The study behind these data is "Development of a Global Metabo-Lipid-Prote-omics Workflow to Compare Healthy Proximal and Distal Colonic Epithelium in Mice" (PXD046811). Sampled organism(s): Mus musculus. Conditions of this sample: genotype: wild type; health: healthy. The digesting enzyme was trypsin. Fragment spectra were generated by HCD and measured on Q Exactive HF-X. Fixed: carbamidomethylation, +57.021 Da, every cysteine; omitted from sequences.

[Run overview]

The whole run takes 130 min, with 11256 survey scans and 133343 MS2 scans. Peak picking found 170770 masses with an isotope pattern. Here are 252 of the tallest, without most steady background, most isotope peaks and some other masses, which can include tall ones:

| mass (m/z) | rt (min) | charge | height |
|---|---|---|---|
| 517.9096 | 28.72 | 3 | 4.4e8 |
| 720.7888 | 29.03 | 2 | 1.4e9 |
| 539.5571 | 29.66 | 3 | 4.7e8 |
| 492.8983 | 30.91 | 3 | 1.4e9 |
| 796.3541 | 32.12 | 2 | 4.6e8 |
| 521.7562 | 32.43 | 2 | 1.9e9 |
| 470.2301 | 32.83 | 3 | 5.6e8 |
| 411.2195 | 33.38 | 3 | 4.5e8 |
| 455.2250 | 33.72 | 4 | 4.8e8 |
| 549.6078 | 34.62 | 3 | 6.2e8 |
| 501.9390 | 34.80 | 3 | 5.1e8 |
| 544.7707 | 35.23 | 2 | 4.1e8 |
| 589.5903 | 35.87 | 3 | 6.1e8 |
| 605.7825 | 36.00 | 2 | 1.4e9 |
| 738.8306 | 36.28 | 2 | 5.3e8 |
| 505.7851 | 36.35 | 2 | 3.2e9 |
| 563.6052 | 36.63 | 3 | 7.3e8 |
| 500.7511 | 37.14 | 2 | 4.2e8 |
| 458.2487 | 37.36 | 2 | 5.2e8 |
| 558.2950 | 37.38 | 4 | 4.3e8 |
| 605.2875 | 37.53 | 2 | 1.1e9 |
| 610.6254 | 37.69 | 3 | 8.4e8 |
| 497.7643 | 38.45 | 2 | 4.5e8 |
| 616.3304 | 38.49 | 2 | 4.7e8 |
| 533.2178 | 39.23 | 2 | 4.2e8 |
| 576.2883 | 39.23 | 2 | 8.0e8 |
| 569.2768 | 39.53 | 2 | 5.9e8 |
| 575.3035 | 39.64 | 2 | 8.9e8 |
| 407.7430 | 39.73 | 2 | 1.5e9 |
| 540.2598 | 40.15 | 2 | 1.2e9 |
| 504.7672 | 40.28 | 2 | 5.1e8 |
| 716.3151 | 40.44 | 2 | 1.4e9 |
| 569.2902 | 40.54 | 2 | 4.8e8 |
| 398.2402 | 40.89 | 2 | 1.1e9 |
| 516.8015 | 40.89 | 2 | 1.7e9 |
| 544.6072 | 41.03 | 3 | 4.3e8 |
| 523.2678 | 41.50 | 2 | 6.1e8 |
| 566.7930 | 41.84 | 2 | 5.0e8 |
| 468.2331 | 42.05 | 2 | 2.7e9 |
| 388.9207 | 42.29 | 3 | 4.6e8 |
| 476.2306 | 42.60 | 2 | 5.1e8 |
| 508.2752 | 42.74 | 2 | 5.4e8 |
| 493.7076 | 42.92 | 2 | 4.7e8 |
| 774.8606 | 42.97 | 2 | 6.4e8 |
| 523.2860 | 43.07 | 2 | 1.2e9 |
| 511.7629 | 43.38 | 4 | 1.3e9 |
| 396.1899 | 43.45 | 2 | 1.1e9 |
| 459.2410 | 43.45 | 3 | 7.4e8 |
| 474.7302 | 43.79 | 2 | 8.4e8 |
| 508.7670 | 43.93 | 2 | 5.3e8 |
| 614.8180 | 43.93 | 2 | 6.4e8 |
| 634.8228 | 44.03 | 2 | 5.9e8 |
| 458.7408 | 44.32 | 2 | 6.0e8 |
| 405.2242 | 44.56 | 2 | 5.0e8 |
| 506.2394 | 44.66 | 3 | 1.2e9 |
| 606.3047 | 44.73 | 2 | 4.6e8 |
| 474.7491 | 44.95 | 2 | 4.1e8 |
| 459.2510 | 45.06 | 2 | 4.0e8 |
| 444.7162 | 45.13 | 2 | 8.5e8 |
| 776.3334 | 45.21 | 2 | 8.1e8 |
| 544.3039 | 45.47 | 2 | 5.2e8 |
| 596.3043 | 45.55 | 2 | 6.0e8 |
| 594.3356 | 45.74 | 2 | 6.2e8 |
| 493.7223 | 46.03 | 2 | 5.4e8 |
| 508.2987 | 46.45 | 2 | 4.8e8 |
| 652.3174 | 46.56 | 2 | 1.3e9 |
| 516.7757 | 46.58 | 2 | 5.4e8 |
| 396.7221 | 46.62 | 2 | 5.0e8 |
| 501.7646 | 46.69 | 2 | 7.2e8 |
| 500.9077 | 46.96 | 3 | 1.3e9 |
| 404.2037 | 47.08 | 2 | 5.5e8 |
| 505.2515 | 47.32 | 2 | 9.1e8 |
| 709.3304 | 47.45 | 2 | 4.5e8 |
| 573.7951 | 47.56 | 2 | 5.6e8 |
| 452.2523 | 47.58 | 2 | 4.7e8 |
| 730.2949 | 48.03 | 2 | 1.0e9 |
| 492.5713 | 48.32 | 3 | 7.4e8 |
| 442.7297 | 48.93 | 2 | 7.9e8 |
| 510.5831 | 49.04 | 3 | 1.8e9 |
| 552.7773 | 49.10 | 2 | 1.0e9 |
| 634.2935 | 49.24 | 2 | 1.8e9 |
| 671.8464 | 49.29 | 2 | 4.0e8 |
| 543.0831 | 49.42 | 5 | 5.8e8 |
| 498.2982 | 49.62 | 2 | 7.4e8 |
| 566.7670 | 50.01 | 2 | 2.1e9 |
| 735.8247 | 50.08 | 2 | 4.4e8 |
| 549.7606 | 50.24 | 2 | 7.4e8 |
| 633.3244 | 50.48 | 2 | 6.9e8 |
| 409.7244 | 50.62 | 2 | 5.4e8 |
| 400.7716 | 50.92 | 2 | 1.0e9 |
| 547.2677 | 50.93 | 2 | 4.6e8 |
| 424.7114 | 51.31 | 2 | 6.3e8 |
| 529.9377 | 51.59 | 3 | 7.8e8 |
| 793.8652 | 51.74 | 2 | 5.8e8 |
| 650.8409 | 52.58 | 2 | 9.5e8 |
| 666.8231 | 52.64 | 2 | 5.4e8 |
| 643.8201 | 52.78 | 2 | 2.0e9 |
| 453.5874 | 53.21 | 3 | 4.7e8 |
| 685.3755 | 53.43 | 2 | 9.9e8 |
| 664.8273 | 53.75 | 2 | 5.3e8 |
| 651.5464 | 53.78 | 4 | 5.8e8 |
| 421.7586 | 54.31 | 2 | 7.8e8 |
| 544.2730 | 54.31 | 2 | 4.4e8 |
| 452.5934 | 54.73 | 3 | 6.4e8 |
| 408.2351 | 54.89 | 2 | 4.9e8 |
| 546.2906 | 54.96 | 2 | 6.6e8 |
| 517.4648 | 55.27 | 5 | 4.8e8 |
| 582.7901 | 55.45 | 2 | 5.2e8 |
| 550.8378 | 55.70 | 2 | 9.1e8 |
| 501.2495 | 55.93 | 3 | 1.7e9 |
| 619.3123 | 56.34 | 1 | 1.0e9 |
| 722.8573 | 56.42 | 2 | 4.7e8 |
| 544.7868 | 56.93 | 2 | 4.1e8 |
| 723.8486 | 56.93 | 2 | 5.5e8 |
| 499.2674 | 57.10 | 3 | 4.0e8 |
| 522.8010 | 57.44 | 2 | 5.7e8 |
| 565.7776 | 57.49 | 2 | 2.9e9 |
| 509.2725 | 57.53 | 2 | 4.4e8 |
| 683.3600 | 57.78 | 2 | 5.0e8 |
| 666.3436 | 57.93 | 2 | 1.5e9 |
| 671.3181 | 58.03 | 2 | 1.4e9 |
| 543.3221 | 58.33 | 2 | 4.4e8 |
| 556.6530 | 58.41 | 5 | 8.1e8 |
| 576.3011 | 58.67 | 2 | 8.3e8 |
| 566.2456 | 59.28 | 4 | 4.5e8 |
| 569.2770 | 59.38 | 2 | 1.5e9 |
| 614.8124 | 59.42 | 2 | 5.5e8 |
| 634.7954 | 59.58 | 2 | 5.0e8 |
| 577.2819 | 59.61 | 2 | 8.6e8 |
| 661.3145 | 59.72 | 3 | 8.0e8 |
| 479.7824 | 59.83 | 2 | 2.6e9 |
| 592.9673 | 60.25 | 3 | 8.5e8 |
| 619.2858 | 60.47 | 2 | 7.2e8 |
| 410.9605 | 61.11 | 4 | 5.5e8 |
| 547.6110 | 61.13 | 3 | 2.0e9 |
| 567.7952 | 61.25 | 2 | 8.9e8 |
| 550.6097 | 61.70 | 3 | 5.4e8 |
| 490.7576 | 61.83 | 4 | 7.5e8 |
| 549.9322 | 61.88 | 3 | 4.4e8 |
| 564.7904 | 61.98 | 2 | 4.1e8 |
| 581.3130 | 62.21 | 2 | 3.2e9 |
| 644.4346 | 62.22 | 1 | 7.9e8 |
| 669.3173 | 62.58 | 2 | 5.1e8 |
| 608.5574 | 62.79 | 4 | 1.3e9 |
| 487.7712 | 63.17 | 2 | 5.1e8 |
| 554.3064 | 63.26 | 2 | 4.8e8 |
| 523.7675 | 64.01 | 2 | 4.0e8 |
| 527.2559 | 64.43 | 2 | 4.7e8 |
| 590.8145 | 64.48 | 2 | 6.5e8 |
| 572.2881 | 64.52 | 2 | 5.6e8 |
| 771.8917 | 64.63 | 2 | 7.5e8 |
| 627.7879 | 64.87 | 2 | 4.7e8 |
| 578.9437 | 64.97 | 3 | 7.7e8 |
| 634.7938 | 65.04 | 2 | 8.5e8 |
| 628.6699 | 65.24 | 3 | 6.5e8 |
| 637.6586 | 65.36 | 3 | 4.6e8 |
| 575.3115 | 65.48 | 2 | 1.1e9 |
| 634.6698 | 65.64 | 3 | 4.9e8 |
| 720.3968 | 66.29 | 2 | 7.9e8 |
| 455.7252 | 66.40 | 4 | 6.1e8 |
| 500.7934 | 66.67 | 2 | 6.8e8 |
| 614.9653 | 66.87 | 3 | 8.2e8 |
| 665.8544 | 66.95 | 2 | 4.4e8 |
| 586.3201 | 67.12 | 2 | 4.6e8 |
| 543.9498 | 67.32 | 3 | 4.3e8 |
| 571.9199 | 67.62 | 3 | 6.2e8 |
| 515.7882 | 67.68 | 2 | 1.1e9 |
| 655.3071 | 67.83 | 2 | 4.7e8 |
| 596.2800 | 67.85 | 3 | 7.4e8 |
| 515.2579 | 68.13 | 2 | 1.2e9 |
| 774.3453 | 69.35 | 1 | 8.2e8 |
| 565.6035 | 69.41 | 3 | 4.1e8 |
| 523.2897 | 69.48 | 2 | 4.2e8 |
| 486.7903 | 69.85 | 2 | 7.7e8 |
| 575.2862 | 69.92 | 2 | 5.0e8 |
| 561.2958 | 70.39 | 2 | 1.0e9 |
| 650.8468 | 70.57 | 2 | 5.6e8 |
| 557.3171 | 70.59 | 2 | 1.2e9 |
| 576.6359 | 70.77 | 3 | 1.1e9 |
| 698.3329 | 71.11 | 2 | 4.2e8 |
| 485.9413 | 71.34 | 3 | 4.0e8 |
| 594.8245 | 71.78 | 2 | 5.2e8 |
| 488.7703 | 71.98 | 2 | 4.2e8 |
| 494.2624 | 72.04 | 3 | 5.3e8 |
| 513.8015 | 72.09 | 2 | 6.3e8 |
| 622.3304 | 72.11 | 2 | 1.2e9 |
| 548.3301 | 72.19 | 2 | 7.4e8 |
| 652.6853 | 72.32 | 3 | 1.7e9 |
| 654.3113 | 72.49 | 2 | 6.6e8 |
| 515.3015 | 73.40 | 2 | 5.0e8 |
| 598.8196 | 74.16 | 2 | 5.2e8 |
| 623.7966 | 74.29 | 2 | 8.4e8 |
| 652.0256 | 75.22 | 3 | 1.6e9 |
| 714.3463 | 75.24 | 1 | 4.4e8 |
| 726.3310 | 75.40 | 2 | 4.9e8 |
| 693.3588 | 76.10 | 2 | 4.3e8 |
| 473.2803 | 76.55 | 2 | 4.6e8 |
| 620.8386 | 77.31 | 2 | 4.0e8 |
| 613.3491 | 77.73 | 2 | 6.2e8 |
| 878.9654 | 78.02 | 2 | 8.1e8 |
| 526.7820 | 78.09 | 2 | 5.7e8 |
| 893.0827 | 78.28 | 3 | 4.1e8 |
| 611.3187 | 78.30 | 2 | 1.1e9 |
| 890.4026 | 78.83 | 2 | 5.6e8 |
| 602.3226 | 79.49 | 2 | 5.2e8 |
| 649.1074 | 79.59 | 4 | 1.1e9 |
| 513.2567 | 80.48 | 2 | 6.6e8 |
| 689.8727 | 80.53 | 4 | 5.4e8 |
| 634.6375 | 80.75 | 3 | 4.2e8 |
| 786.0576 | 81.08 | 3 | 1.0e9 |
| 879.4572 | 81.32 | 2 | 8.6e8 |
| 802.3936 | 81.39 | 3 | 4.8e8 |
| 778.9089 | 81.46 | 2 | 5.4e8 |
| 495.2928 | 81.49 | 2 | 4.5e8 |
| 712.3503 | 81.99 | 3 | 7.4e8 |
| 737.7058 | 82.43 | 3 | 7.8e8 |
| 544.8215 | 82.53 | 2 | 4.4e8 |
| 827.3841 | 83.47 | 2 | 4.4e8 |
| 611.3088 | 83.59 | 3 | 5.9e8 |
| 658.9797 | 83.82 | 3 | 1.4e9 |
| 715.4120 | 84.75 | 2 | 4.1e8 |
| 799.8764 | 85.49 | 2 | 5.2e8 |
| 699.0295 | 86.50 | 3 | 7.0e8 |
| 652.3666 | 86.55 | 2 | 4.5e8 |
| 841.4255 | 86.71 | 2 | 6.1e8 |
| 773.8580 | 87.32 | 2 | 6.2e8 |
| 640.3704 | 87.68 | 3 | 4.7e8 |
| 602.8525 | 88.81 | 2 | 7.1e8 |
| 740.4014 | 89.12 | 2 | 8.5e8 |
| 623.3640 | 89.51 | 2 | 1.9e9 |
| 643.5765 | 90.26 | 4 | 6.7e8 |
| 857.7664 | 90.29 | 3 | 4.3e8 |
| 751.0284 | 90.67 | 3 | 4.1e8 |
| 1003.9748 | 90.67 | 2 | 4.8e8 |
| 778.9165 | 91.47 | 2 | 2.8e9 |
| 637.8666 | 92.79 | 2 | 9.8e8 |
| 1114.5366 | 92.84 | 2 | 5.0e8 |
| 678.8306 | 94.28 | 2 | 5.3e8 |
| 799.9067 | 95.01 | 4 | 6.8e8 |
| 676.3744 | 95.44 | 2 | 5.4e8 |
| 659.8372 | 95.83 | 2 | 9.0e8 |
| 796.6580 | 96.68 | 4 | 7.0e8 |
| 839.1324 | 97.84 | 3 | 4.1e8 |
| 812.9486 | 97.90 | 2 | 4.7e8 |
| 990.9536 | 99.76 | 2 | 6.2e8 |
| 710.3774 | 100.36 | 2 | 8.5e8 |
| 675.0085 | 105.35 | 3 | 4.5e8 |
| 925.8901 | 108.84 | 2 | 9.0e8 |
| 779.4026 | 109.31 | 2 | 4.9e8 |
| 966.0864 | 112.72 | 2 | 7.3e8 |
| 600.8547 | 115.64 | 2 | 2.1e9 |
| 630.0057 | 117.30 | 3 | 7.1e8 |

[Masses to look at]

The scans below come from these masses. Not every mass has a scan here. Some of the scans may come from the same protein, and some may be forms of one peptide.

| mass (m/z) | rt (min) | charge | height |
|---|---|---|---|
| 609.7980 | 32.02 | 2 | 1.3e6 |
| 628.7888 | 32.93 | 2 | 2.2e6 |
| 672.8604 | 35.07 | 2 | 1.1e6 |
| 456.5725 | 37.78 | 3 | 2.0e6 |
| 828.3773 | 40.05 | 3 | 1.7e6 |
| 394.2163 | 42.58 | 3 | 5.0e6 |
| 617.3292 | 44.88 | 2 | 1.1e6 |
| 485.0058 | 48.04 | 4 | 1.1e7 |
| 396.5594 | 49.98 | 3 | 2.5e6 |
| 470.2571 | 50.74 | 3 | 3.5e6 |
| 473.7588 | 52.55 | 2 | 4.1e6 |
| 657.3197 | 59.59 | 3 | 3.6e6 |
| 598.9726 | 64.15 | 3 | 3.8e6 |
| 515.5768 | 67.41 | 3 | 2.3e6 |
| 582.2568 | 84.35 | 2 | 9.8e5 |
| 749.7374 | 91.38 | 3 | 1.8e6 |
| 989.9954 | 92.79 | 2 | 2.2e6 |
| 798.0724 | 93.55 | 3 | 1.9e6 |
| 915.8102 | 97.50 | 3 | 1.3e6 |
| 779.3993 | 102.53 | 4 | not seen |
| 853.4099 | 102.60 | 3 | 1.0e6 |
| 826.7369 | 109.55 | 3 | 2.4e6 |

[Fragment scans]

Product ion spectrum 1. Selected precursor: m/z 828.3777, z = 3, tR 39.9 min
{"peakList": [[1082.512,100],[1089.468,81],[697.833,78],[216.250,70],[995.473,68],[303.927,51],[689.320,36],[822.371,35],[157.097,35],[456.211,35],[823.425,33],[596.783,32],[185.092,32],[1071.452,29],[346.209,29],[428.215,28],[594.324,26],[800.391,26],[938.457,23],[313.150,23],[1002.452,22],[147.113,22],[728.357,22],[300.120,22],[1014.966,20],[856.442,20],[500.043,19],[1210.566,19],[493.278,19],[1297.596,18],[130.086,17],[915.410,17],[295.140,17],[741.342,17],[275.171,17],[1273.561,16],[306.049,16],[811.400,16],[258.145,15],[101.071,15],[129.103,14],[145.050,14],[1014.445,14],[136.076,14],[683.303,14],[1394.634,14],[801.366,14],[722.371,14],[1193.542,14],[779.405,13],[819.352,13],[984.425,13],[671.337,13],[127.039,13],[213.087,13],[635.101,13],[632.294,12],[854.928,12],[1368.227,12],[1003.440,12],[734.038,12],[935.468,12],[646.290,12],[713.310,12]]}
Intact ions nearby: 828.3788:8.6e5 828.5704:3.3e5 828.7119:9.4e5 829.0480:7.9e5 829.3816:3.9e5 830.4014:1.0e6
Fragment matches: immonium Q 101.07; y1-H2O 129.10; y1-NH3 130.09; y1 147.11; a2 157.10; b2 185.09; internal-PD 213.09; y2-NH3 258.15; y2 275.17; internal-PSQ-H2O 295.14; b3 300.12; internal-PSQ 313.15; y3 346.21; a5 428.22; b5 456.21; y4 493.28; y5 594.32; y11-H2O^2+ 596.78; b7 671.34; y13-NH3^2+ 689.32; y13^2+ 697.83; y6 722.37; y14^2+ 741.34; prec-H2O^3+ 822.37; y7 823.43; b9 915.41; y8 938.46; b10-H2O 984.43; y9 995.47; b10 1002.45; y19^2+ 1014.45; b11-H2O 1071.45; y10 1082.51; b11 1089.47; y11-NH3 1193.54; y11 1210.57; b13 1273.56; y12 1297.60; y13 1394.63
Possible peptides:
* SPDGVSKDESSPSQSGDTQTFAQK [99%]
Source protein: Golgin subfamily A member 4 (Golga4, Q91VW5)

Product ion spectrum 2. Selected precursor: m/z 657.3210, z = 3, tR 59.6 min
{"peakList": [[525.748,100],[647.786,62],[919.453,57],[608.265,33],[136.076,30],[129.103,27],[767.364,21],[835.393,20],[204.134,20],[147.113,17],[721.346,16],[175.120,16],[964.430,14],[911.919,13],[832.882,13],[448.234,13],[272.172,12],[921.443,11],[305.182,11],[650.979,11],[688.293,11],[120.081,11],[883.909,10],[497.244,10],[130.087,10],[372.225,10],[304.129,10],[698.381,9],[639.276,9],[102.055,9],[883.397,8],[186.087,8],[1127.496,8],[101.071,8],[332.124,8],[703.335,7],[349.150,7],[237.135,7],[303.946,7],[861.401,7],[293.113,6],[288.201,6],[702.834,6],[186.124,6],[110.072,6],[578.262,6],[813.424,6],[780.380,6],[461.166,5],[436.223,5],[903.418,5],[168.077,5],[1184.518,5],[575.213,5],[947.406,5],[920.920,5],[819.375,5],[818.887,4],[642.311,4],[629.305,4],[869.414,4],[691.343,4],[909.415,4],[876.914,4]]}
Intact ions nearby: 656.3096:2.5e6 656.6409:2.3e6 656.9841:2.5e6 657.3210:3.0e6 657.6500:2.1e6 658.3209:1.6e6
Fragment matches: immonium E 102.06; y1-H2O 129.10; y1-NH3 130.09; immonium Y 136.08; y1 147.11; y2-H2O 186.12; y2 204.13; internal-YE 293.11; y3 305.18; y4 436.22; y9^2+ 525.75; b4 578.26; prec-H2O^3+ 650.98; b5 691.34; b12^2+ 767.36; b13^2+ 832.88; b15^2+ 911.92; b7 919.45
Possible peptides:
* RYEEILDAREEEMTGK with an M+1 precursor [99%]
Source protein: Golgin subfamily A member 4 (Golga4, Q91VW5)

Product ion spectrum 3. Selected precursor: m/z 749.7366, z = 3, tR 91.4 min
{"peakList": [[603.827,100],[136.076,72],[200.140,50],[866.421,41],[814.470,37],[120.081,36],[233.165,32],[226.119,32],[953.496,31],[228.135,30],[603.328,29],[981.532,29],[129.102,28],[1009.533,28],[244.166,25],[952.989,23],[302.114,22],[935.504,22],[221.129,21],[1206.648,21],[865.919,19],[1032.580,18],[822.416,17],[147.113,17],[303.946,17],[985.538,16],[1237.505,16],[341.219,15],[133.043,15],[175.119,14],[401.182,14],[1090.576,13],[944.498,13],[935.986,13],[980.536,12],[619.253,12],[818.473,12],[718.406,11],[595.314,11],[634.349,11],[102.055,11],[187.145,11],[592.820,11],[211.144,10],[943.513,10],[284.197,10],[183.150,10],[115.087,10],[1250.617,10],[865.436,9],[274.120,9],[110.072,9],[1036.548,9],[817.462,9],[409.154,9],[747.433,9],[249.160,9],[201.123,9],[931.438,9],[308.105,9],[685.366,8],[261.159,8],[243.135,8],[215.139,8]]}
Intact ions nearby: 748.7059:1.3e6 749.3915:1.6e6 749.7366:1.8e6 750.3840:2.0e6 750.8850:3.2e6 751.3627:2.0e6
Fragment matches: immonium E 102.06; y1 175.12; a2 200.14; b2 228.14; b3 341.22; y5 634.35; y6 747.43; y16^2+ 952.99; y16^2+ isotope 953.50; y17^2+ 1009.53
Possible peptides:
* NLIEQLEQDKGMVITETKR with an M+2 precursor [75%]
Source protein: Golgin subfamily A member 4 (Golga4, Q91VW5), if the peptide is right

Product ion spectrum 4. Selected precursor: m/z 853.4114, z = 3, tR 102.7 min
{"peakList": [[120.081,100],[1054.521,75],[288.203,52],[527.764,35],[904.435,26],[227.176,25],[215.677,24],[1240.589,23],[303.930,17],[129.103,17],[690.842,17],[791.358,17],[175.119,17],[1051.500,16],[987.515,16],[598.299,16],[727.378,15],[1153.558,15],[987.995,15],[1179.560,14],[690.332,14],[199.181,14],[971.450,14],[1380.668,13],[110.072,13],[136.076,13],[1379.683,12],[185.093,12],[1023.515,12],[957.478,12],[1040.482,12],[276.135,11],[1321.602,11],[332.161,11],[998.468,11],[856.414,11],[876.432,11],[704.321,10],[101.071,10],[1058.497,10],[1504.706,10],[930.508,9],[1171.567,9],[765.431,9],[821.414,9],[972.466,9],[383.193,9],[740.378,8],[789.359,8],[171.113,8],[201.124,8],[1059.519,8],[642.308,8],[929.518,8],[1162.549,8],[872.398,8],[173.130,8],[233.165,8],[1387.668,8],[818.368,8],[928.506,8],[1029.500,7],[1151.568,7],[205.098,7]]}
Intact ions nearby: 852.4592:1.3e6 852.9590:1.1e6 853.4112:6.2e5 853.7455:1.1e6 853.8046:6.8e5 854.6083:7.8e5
Fragment matches: immonium H 110.07; immonium F 120.08; immonium Y 136.08; internal-SL-CO 173.13; y1 175.12; internal-SL 201.12; internal-FG 205.10; y2 288.20; y8^2+ 527.76; b6 642.31; y5 727.38; y6 856.41; b8 872.40; y7 957.48; b9 971.45; b10-H2O 1040.48; y8 1054.52; b10 1058.50; b11-H2O 1153.56; b11 1171.57; y10 1240.59; y11 1387.67; b14 1504.71
Possible peptides:
* GGNLYHTEVSLFGEPTEFEYLR [99%]
Source protein: Golgin subfamily A member 4 (Golga4, Q91VW5)

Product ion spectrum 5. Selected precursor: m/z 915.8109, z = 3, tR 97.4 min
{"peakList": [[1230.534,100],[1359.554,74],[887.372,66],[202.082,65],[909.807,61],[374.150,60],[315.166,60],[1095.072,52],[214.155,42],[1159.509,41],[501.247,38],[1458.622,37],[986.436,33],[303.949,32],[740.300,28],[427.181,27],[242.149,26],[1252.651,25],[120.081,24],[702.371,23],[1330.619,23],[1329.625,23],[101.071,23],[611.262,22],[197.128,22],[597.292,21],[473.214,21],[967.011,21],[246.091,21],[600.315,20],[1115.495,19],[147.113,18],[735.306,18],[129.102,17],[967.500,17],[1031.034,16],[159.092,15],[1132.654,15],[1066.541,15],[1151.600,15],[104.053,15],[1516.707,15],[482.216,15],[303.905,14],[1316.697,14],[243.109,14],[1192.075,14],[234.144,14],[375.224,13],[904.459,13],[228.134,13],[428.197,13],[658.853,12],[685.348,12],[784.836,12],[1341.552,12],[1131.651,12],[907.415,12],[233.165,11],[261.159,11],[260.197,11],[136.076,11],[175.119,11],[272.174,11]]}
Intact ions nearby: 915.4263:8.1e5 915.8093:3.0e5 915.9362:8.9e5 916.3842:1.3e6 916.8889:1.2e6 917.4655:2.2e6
Fragment matches: a1 101.07; y1-H2O 129.10; y1 147.11; a2 214.16; y2 234.14; b2 242.15; internal-DKA 315.17; b4-NH3 427.18; b6-NH3 597.29; y13^2+ 658.85; b7 685.35; y14^2+ 702.37; prec-H2O^3+ 909.81; y19^2+ 967.01; y20^2+ 1031.03; y21^2+ 1066.54; y22^2+ 1095.07; y23^2+ 1151.60; y25^2+ 1252.65; y13 1316.70
Possible peptides:
* QLSDLGAQLESSISPSDKAEAISALSK [90%]
Source protein: Golgin subfamily A member 4 (Golga4, Q91VW5)
Looks chimeric with: MNQVEDEVFEEFCR [z=2] - y1 175.12; b2 246.09; b3 374.15; b4 473.21; y3 482.22; y4 611.26; y5 740.30; y6 887.37; y7 986.44; y10 1359.55; y11 1458.62

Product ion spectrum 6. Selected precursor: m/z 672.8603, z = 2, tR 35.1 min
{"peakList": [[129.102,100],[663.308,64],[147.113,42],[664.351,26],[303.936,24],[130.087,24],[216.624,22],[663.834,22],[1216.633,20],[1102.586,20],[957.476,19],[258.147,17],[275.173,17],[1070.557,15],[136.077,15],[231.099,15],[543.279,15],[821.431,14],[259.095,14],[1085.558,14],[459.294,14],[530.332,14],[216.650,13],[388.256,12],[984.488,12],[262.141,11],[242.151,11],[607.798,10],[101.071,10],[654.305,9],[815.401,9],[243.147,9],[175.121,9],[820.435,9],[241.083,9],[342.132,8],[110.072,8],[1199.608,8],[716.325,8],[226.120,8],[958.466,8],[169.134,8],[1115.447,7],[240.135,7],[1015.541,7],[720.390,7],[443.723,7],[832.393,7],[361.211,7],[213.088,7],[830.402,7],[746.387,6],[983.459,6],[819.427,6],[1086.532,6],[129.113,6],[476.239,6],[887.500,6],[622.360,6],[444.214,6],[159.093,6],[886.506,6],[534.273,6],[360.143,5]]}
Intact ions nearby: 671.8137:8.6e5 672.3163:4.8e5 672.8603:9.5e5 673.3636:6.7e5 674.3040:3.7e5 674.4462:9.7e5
Fragment matches: immonium Q 101.07; y1-H2O 129.10; y1-NH3 130.09; y1 147.11; b2-NH3 226.12; internal-VAA 242.15; b2 243.15; y2-NH3 258.15; y2 275.17; y3 388.26; b8^2+ 443.72; y4 459.29; y5 530.33; y10-NH3^2+ 543.28; prec-NH3^2+ 664.35; b6 716.33; b7 815.40; y8 886.51; b9 957.48; y9 1015.54; b10 1070.56; y10-NH3 1085.56; y10 1102.59; y11-NH3 1199.61; y11 1216.63
Possible peptides:
* KNSEEQVAALQK [99%]
Source protein: Golgin subfamily A member 4 (Golga4, Q91VW5)

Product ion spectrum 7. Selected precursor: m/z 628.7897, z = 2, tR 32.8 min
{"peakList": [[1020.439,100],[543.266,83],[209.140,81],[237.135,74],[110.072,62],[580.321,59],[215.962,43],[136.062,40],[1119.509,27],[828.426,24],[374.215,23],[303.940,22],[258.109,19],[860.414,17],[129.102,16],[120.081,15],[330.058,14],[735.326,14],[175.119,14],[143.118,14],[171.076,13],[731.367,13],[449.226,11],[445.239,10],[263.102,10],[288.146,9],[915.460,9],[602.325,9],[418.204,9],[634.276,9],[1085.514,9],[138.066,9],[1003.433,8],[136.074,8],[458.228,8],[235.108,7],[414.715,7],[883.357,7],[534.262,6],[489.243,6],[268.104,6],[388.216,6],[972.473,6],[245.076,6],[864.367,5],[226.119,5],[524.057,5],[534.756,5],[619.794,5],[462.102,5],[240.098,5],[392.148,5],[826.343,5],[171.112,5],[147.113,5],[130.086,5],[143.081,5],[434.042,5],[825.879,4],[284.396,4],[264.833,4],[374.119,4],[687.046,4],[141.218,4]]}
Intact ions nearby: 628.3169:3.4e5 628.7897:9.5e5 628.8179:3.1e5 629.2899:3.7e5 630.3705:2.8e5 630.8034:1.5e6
Fragment matches: immonium H 110.07; y1 175.12; a2 209.14; b2 237.14; y3 374.22; y4 489.24; y5 602.33; y6 731.37; y7 860.41; b7 883.36; y8 1020.44; y9 1119.51
Possible peptides:
* HVCEELDAQR [99%]
Source protein: Golgin subfamily A member 4 (Golga4, Q91VW5)

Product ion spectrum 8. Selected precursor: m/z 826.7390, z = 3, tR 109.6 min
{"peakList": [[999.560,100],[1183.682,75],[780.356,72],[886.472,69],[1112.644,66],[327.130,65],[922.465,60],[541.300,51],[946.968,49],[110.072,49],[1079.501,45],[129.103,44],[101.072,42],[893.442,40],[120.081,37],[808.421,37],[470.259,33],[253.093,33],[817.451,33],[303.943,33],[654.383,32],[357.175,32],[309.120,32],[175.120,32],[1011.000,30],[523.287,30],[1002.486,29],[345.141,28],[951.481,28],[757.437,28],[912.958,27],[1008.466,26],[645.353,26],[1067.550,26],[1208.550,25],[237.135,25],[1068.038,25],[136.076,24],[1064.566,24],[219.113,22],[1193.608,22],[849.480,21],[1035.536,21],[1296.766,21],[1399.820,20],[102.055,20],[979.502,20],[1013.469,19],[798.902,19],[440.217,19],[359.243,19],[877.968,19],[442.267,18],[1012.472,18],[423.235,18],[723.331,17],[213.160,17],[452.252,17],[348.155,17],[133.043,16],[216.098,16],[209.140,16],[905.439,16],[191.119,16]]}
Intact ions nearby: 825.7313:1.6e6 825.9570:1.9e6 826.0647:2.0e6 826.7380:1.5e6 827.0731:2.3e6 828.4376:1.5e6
Fragment matches: immonium Q 101.07; a1 102.06; y1-H2O 129.10; immonium C(cam) 133.04; b3-H2O 327.13; b3 345.14; internal-QVE 357.18; b4-H2O 440.22; internal-KLEA 442.27; y6 723.33; y7 780.36; y8 893.44; y17^2+ 946.97; y18-NH3^2+ 1002.49; y9 1008.47; y18^2+ 1011.00; y19^2+ 1067.55; y10 1079.50; y11 1208.55
Possible peptides:
* ESQLQSQVEKLEADLGCSLSEK [90%]
Source protein: Golgin subfamily A member 4 (Golga4, Q91VW5)

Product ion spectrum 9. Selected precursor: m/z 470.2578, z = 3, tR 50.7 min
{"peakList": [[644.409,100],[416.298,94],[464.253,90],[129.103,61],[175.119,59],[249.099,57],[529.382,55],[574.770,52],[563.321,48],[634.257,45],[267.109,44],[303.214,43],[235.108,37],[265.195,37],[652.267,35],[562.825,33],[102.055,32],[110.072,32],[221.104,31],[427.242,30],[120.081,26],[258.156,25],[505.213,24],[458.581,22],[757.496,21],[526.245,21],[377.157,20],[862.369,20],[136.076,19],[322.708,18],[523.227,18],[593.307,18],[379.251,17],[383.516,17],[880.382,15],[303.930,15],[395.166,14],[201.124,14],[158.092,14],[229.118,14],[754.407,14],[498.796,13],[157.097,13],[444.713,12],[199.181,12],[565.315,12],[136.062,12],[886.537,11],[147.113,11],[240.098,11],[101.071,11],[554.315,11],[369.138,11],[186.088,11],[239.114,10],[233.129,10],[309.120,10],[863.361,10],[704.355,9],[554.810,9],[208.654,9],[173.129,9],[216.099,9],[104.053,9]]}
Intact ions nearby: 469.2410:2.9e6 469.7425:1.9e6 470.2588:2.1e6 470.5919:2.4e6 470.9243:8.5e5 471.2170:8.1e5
Fragment matches: immonium Q 101.07; a1 102.06; immonium H 110.07; y1-NH3 158.09; y1 175.12; internal-LD-CO 201.12; y3^2+ 208.65; internal-LD 229.12; a2 239.11; b2-H2O 249.10; y4^2+ 265.20; b2 267.11; y2 303.21; y5^2+ 322.71; b3-H2O 377.16; y6^2+ 379.25; b3 395.17; y3 416.30; y10^3+ 427.24; prec-H2O^3+ 464.25; y8-H2O^2+ 498.80; b4-H2O 505.21; b4 523.23; y4 529.38; y9-H2O^2+ 562.83; y9-NH3^2+ 563.32; b5-H2O 634.26; y5 644.41; b5 652.27; y6 757.50; b7-H2O 862.37; b7-NH3 863.36; b7 880.38; y7 886.54
Possible peptides:
* EHQQELDILKR [99%]
Source protein: Golgin subfamily A member 4 (Golga4, Q91VW5)

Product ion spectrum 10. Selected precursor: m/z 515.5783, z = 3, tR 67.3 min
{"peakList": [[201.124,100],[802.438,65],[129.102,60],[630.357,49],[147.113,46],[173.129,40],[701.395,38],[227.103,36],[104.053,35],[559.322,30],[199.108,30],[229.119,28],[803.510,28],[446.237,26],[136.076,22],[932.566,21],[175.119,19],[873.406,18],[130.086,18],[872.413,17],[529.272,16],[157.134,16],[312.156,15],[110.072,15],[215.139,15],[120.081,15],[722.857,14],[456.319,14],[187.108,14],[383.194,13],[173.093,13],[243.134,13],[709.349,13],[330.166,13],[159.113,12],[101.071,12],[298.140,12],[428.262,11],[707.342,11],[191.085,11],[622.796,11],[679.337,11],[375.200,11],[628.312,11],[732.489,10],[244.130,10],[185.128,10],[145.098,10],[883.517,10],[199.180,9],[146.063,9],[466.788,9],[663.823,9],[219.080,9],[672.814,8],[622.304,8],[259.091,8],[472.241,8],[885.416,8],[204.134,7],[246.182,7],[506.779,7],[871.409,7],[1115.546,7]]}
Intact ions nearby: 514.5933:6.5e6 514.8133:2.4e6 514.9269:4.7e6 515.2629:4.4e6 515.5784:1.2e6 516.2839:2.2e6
Fragment matches: immonium Q 101.07; immonium M 104.05; immonium H 110.07; y1-H2O 129.10; y1-NH3 130.09; y1 147.11; a2 191.09; b2 219.08; y2-NH3 244.13; y10^2+ 628.31; y11^2+ 663.82; y12^2+ 707.34; y7 885.42
Possible peptides:
* MSALEQVDHWSNK [90%]
Source protein: Golgin subfamily A member 4 (Golga4, Q91VW5)
Looks chimeric with: DITAALAAER [z=2] - y1 175.12; b2 229.12; b3 330.17; y3 375.20; y4 446.24; b5 472.24; y5 559.32; y6 630.36; y7 701.40; y8 802.44

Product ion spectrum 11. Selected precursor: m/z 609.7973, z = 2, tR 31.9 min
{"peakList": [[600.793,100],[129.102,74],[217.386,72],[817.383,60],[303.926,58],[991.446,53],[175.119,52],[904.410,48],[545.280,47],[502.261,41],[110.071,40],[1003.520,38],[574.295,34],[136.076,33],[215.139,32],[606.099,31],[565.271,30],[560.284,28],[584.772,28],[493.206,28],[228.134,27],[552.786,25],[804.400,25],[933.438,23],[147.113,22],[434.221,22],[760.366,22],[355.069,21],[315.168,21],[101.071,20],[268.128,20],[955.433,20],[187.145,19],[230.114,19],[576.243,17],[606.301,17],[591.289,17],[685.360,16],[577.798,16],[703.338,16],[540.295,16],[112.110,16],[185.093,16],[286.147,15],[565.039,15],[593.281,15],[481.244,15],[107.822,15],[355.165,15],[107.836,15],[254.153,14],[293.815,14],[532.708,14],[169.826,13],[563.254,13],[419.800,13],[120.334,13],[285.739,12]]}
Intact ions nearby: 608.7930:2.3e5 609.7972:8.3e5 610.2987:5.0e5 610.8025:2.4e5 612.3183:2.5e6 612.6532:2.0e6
Fragment matches: immonium Q 101.07; y1 175.12; b2 286.15; y3 434.22; y8^2+ 545.28; y4 563.25; prec-H2O^2+ 600.79; y6 804.40; y7 933.44
Possible peptides:
* ERELQEQMR [60%]
Source protein: Golgin subfamily A member 4 (Golga4, Q91VW5), if the peptide is right
Looks chimeric with: GGISSGGEGVQDR [z=2] - b3 228.13; y5 574.30; y6 703.34; y9 904.41; y10 991.45

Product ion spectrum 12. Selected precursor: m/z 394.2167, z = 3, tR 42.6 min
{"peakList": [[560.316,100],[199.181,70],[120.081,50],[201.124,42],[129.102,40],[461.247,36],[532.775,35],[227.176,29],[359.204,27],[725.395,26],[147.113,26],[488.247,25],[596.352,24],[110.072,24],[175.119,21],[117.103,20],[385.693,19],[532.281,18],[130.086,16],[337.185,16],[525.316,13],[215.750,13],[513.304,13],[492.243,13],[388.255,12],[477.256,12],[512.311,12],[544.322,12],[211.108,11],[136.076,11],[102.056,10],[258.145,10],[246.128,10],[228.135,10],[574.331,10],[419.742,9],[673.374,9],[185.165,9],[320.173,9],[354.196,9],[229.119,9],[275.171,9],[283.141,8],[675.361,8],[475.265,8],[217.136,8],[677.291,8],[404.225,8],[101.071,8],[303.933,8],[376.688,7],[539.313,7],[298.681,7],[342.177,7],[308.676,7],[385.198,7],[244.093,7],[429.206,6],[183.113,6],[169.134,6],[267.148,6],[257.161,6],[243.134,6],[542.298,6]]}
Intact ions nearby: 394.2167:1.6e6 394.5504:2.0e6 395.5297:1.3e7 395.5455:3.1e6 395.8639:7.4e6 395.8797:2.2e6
Fragment matches: immonium Q 101.07; immonium E 102.06; immonium H 110.07; y1-H2O 129.10; y1-NH3 130.09; y1 147.11; b2-NH3 211.11; b2 228.14; y2-H2O 257.16; y2-NH3 258.15; y2 275.17; y5^2+ 298.68; y6-H2O^2+ 354.20; y3 388.26; y7^2+ 419.74; y8^2+ 477.26; y4 525.32; y9-H2O^2+ 532.28; y9-NH3^2+ 532.78; y5 596.35; y6 725.40
Possible peptides:
* VQDLEAHLQK [99%]
Source protein: Golgin subfamily A member 4 (Golga4, Q91VW5)

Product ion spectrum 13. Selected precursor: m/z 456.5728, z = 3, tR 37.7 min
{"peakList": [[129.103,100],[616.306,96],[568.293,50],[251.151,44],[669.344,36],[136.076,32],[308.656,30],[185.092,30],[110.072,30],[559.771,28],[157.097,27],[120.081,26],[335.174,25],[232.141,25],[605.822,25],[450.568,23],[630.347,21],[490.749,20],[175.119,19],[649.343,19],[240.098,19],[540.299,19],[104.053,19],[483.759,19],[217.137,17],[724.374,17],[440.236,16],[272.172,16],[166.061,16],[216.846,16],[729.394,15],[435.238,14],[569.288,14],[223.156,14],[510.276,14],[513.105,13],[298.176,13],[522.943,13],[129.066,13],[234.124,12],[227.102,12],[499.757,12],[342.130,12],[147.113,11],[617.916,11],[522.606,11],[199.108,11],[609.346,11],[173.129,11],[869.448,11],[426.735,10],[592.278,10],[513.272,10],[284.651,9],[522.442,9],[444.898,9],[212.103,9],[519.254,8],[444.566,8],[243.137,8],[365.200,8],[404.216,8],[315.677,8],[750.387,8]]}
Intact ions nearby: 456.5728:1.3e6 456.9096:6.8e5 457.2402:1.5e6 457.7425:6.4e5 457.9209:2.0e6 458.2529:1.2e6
Fragment matches: immonium H 110.07; y1 175.12; b2-NH3 240.10; y5^2+ 284.65; y6^2+ 335.17; y8^2+ 435.24; y3 440.24; prec-H2O^3+ 450.57; y9-H2O^2+ 490.75; y9^2+ 499.76; y5 568.29; y6 669.34; y8 869.45
Possible peptides:
* QQIESLTGAHQR [99%]
Source protein: Golgin subfamily A member 4 (Golga4, Q91VW5)

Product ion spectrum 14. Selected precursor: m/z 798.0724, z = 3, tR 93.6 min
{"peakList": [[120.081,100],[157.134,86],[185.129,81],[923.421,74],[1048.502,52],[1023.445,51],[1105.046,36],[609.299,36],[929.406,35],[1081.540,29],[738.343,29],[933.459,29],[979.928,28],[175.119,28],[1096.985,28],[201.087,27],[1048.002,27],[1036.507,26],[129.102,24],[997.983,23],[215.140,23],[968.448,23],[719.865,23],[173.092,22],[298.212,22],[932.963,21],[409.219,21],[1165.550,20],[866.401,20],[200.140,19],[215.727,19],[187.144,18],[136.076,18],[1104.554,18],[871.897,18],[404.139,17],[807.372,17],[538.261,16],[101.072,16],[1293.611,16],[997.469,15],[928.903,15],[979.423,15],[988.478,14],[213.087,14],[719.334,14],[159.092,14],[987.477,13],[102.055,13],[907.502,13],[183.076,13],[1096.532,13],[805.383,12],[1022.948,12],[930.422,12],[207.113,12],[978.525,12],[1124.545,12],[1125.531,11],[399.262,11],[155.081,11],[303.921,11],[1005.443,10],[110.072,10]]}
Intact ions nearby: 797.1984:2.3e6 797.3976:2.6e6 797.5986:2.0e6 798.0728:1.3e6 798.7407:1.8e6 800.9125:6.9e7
Fragment matches: immonium Q 101.07; immonium E 102.06; immonium Y 136.08; a2 157.13; y1 175.12; b2 185.13; b3 298.21; b4 399.26; y3 409.22; y4 538.26; y5 609.30; y6 738.34; y7 866.40; y8 923.42; y16^2+ 932.96; y16^2+ isotope 933.46; y17-H2O^2+ 988.48; y17^2+ 997.47; y9 1036.51; y18^2+ 1048.00; y18^2+ isotope 1048.50; y19^2+ 1104.55; y10 1165.55; y11 1293.61
Possible peptides:
* AILTESENKLQELGQEAEAYR [99%]
Source protein: Golgin subfamily A member 4 (Golga4, Q91VW5)

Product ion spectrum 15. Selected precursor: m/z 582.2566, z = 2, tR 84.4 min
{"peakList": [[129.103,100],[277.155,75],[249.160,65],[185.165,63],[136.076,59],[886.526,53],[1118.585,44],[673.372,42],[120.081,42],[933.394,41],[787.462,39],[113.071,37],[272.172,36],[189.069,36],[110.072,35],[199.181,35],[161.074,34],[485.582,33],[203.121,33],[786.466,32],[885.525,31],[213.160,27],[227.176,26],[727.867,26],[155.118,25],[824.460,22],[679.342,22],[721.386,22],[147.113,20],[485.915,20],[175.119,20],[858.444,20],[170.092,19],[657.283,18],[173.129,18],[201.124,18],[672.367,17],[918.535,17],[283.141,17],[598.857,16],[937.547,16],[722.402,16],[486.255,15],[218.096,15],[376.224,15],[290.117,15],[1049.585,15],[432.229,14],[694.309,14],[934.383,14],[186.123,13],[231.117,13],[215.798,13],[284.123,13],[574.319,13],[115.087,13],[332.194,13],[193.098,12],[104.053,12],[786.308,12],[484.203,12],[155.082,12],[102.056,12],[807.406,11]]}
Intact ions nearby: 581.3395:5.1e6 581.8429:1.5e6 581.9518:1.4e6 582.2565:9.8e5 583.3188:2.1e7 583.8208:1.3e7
Fragment matches: immonium E 102.06; immonium M 104.05; immonium F 120.08; immonium Y 136.08; y1 175.12; a2 203.12; b2 231.12; y5 657.28; y7 933.39
Possible peptides:
* VMFEYMMGR [90%]
Source protein: Golgin subfamily A member 4 (Golga4, Q91VW5)

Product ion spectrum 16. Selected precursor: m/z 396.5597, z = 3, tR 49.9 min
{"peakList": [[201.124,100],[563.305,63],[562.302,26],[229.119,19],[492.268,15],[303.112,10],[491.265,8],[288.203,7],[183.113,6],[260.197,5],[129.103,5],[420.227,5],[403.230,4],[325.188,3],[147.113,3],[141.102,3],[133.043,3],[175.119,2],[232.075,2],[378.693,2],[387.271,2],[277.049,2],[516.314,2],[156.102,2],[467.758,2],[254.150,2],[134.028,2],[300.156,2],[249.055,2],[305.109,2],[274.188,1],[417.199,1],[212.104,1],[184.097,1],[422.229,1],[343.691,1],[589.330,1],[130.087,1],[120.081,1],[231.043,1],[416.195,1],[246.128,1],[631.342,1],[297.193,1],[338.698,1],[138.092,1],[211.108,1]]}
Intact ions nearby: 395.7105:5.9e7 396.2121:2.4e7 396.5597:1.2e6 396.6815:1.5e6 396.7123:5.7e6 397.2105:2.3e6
Fragment matches: y1 175.12; y2 274.19; b6^2+ 343.69; y3 387.27; y5 589.33
Possible peptides:
* VKELESDLVR [90%]
Source protein: Golgin subfamily A member 4 (Golga4, Q91VW5)

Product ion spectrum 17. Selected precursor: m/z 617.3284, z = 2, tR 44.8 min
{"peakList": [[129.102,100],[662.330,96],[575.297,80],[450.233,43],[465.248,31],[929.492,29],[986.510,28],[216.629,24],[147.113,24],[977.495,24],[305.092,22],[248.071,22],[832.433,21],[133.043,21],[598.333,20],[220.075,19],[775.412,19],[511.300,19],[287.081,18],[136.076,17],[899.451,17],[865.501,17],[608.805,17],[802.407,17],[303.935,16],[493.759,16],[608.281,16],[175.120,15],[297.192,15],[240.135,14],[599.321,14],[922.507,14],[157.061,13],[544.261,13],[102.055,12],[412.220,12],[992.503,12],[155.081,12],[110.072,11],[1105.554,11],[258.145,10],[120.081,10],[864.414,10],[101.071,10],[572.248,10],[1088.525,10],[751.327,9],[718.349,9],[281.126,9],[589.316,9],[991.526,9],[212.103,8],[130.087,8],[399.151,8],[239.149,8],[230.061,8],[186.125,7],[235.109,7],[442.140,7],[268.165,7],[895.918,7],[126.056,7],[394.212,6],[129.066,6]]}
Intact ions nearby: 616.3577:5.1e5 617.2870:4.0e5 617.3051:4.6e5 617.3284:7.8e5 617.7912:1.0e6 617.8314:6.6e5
Fragment matches: immonium Q 101.07; immonium E 102.06; y1-H2O 129.10; y1-NH3 130.09; y1 147.11; b2-H2O 239.15; b2-NH3 240.14; y2-H2O 258.15; y6 751.33; y7 864.41; y8 977.50; y9-NH3 1088.53; y9 1105.55
Possible peptides:
* KQLLSQMEEK [90%]
Source protein: Golgin subfamily A member 4 (Golga4, Q91VW5)
Looks chimeric with: CSGPGLSPGM(ox)VR [z=2] - y1 175.12; b2 248.07; b3 305.09; b6 572.25; y5 575.30; y6 662.33; y7 775.41; y8 832.43; y10 986.51

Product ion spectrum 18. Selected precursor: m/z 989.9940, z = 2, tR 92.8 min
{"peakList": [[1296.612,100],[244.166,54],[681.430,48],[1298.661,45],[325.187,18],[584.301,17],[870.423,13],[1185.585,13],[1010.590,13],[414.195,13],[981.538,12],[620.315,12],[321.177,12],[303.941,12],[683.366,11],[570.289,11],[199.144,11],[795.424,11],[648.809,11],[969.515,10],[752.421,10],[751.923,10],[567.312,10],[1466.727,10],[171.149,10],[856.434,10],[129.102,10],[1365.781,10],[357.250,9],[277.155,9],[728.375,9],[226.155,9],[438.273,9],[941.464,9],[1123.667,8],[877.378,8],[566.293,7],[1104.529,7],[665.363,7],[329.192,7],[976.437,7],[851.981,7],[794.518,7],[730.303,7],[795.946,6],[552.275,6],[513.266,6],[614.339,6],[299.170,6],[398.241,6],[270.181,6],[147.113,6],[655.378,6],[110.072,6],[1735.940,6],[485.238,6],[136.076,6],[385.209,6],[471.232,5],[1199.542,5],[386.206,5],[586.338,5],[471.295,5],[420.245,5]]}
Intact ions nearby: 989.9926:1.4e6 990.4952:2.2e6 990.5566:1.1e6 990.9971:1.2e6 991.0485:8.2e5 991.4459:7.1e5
Fragment matches: immonium Y 136.08; y3 329.19; y10^2+ 471.23; y9 870.42; y10 941.46; y11 1104.53
Possible peptides:
* SGLNIYNLYAPCAGGVPGR [60%]
Source protein: Lysosomal protective protein (Ctsa, P16675), if the peptide is right

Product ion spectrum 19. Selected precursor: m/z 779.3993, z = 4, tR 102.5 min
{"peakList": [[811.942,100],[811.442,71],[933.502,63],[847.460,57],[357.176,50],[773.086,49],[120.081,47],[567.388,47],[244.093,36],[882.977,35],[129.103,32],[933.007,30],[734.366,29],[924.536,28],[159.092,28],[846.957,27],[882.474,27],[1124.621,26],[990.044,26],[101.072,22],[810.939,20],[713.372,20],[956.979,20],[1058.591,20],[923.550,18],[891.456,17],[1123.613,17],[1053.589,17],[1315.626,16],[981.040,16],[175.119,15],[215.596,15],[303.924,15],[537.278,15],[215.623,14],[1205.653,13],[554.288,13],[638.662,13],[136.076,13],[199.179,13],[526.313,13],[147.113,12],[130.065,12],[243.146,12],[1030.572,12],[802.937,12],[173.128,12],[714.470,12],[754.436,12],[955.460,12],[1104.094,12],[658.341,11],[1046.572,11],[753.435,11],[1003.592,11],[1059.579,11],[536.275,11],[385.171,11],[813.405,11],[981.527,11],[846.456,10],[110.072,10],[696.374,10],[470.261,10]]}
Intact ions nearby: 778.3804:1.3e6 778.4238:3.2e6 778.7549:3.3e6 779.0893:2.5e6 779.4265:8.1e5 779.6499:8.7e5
Fragment matches: immonium Q 101.07; immonium H 110.07; immonium F 120.08; y1-H2O 129.10; y1 147.11; immonium W 159.09; a2 199.18; b8^2+ 470.26; y5 567.39; b13^2+ 734.37; b7 811.44; b16^2+ 955.46; y9 1058.59; y10 1205.65
Possible peptides:
* ILHGFKDQVGEENWQQFSEQFPPLLK [90%]
Source protein: Transportin-2 (Tnpo2, Q99LG2)
Looks chimeric with: QDLLTAAPASEIAEGLNLHTIR [z=3] - y1 175.12; b2 244.09; b3 357.18; y4 526.31; y6 753.44; y8 923.55

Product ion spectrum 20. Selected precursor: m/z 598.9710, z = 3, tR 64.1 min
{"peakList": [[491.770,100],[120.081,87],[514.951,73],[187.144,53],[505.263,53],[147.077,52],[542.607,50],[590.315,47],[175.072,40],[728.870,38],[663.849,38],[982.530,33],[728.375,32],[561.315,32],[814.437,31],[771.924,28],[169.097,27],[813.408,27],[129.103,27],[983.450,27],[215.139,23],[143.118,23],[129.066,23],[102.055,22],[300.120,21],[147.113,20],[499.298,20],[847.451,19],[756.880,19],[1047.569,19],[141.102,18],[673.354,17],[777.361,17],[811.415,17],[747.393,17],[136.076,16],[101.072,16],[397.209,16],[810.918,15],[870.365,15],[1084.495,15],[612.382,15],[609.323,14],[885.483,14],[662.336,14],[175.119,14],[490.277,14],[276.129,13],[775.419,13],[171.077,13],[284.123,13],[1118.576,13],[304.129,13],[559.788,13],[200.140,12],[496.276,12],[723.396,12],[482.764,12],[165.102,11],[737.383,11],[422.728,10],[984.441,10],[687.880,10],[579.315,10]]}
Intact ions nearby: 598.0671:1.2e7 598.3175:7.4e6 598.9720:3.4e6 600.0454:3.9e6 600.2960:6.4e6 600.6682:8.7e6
Fragment matches: immonium Q 101.07; immonium E 102.06; immonium F 120.08; y1-H2O 129.10; a2 147.08; y1 147.11; b2 175.07; b3-H2O 304.13; y9^2+ 559.79; y10^2+ 609.32; y5 662.34; y11^2+ 673.35; y12-H2O^2+ 728.38; y12-NH3^2+ 728.87; y12^2+ 737.38; y6 775.42; y13^2+ 810.92; y13^2+ isotope 811.42; y9 1118.58
Possible peptides:
* SSFQQVTNQLEEKEK [90%]
Source protein: Golgin subfamily A member 4 (Golga4, Q91VW5)
Looks chimeric with: TIPASDLPQVR [z=2] - y1 175.12; b2 215.14; y4 499.30; y5 612.38; y8 885.48; y9 982.53

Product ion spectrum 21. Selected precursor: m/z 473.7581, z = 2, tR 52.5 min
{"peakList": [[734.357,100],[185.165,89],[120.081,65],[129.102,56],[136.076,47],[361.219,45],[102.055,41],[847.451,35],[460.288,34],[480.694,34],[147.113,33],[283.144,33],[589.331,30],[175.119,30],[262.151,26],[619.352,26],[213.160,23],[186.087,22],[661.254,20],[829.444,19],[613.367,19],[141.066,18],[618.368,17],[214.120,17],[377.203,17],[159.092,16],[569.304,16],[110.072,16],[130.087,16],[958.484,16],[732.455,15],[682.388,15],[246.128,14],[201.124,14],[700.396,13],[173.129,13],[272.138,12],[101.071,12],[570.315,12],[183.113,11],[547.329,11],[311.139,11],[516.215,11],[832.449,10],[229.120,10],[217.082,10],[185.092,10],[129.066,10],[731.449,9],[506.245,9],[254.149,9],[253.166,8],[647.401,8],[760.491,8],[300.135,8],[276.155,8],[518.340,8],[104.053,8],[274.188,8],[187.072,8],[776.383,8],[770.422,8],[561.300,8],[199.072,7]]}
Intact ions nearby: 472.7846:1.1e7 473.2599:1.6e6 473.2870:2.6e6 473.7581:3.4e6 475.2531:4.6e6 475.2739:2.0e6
Fragment matches: immonium E 102.06; y1-H2O 129.10; y1-NH3 130.09; y1 147.11; a2 185.17; b2 213.16; y2 276.16; y3 377.20; y4 506.25; b5 570.32; y6 734.36
Possible peptides:
* VLDLETEK [99%]
Source protein: Golgin subfamily A member 4 (Golga4, Q91VW5)
Looks chimeric with: LRITESEEVVSR [z=3] - y1 175.12; y2 262.15; y3 361.22; y4 460.29; y5 589.33; b5 613.37; b6 700.40; b7 829.44; b8 958.48

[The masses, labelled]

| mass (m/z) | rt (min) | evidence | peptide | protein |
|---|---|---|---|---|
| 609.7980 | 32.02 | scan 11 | ERELQEQMR (uncertain) | Golga4, if the peptide is right |
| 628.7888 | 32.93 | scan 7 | HVCEELDAQR | Golga4 |
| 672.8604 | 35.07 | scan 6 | KNSEEQVAALQK | Golga4 |
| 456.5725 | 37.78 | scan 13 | QQIESLTGAHQR | Golga4 |
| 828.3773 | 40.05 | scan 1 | SPDGVSKDESSPSQSGDTQTFAQK | Golga4 |
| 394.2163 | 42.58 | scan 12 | VQDLEAHLQK | Golga4 |
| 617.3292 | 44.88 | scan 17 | KQLLSQMEEK | Golga4 |
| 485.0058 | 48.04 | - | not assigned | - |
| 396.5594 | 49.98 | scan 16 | VKELESDLVR | Golga4 |
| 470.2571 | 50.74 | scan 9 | EHQQELDILKR | Golga4 |
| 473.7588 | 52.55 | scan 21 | VLDLETEK | Golga4 |
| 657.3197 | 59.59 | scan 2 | RYEEILDAREEEMTGK with an M+1 precursor | Golga4 |
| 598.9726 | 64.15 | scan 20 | SSFQQVTNQLEEKEK | Golga4 |
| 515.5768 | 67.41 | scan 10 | MSALEQVDHWSNK | Golga4 |
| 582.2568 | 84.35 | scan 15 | VMFEYMMGR | Golga4 |
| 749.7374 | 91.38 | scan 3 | NLIEQLEQDKGMVITETKR with an M+2 precursor (uncertain) | Golga4, if the peptide is right |
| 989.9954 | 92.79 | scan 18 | SGLNIYNLYAPCAGGVPGR (uncertain) | Ctsa, if the peptide is right |
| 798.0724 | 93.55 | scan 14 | AILTESENKLQELGQEAEAYR | Golga4 |
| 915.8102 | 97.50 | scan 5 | QLSDLGAQLESSISPSDKAEAISALSK | Golga4 |
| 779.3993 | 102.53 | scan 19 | ILHGFKDQVGEENWQQFSEQFPPLLK | Tnpo2 |
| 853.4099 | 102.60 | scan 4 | GGNLYHTEVSLFGEPTEFEYLR | Golga4 |
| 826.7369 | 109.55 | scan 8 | ESQLQSQVEKLEADLGCSLSEK | Golga4 |

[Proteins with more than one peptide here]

- Scans 1, 2, 4, 5, 6, 7, 8, 9, 10, 12, 13, 14, 15, 16, 17, 20 and 21: 17 peptides of Golgin subfamily A member 4 (Golga4, Q91VW5). These scans cover residues 63-86, 492-503, 566-586, 799-808, 848-855, 871-880, 1042-1053, 1144-1165, 1305-1319, 1390-1416, 1444-1456, 1667-1676, 1867-1876, 1970-1980, 2069-2084, 2168-2189 and 2191-2199 of its 2238 residues. Scans 3 and 11 may belong here too.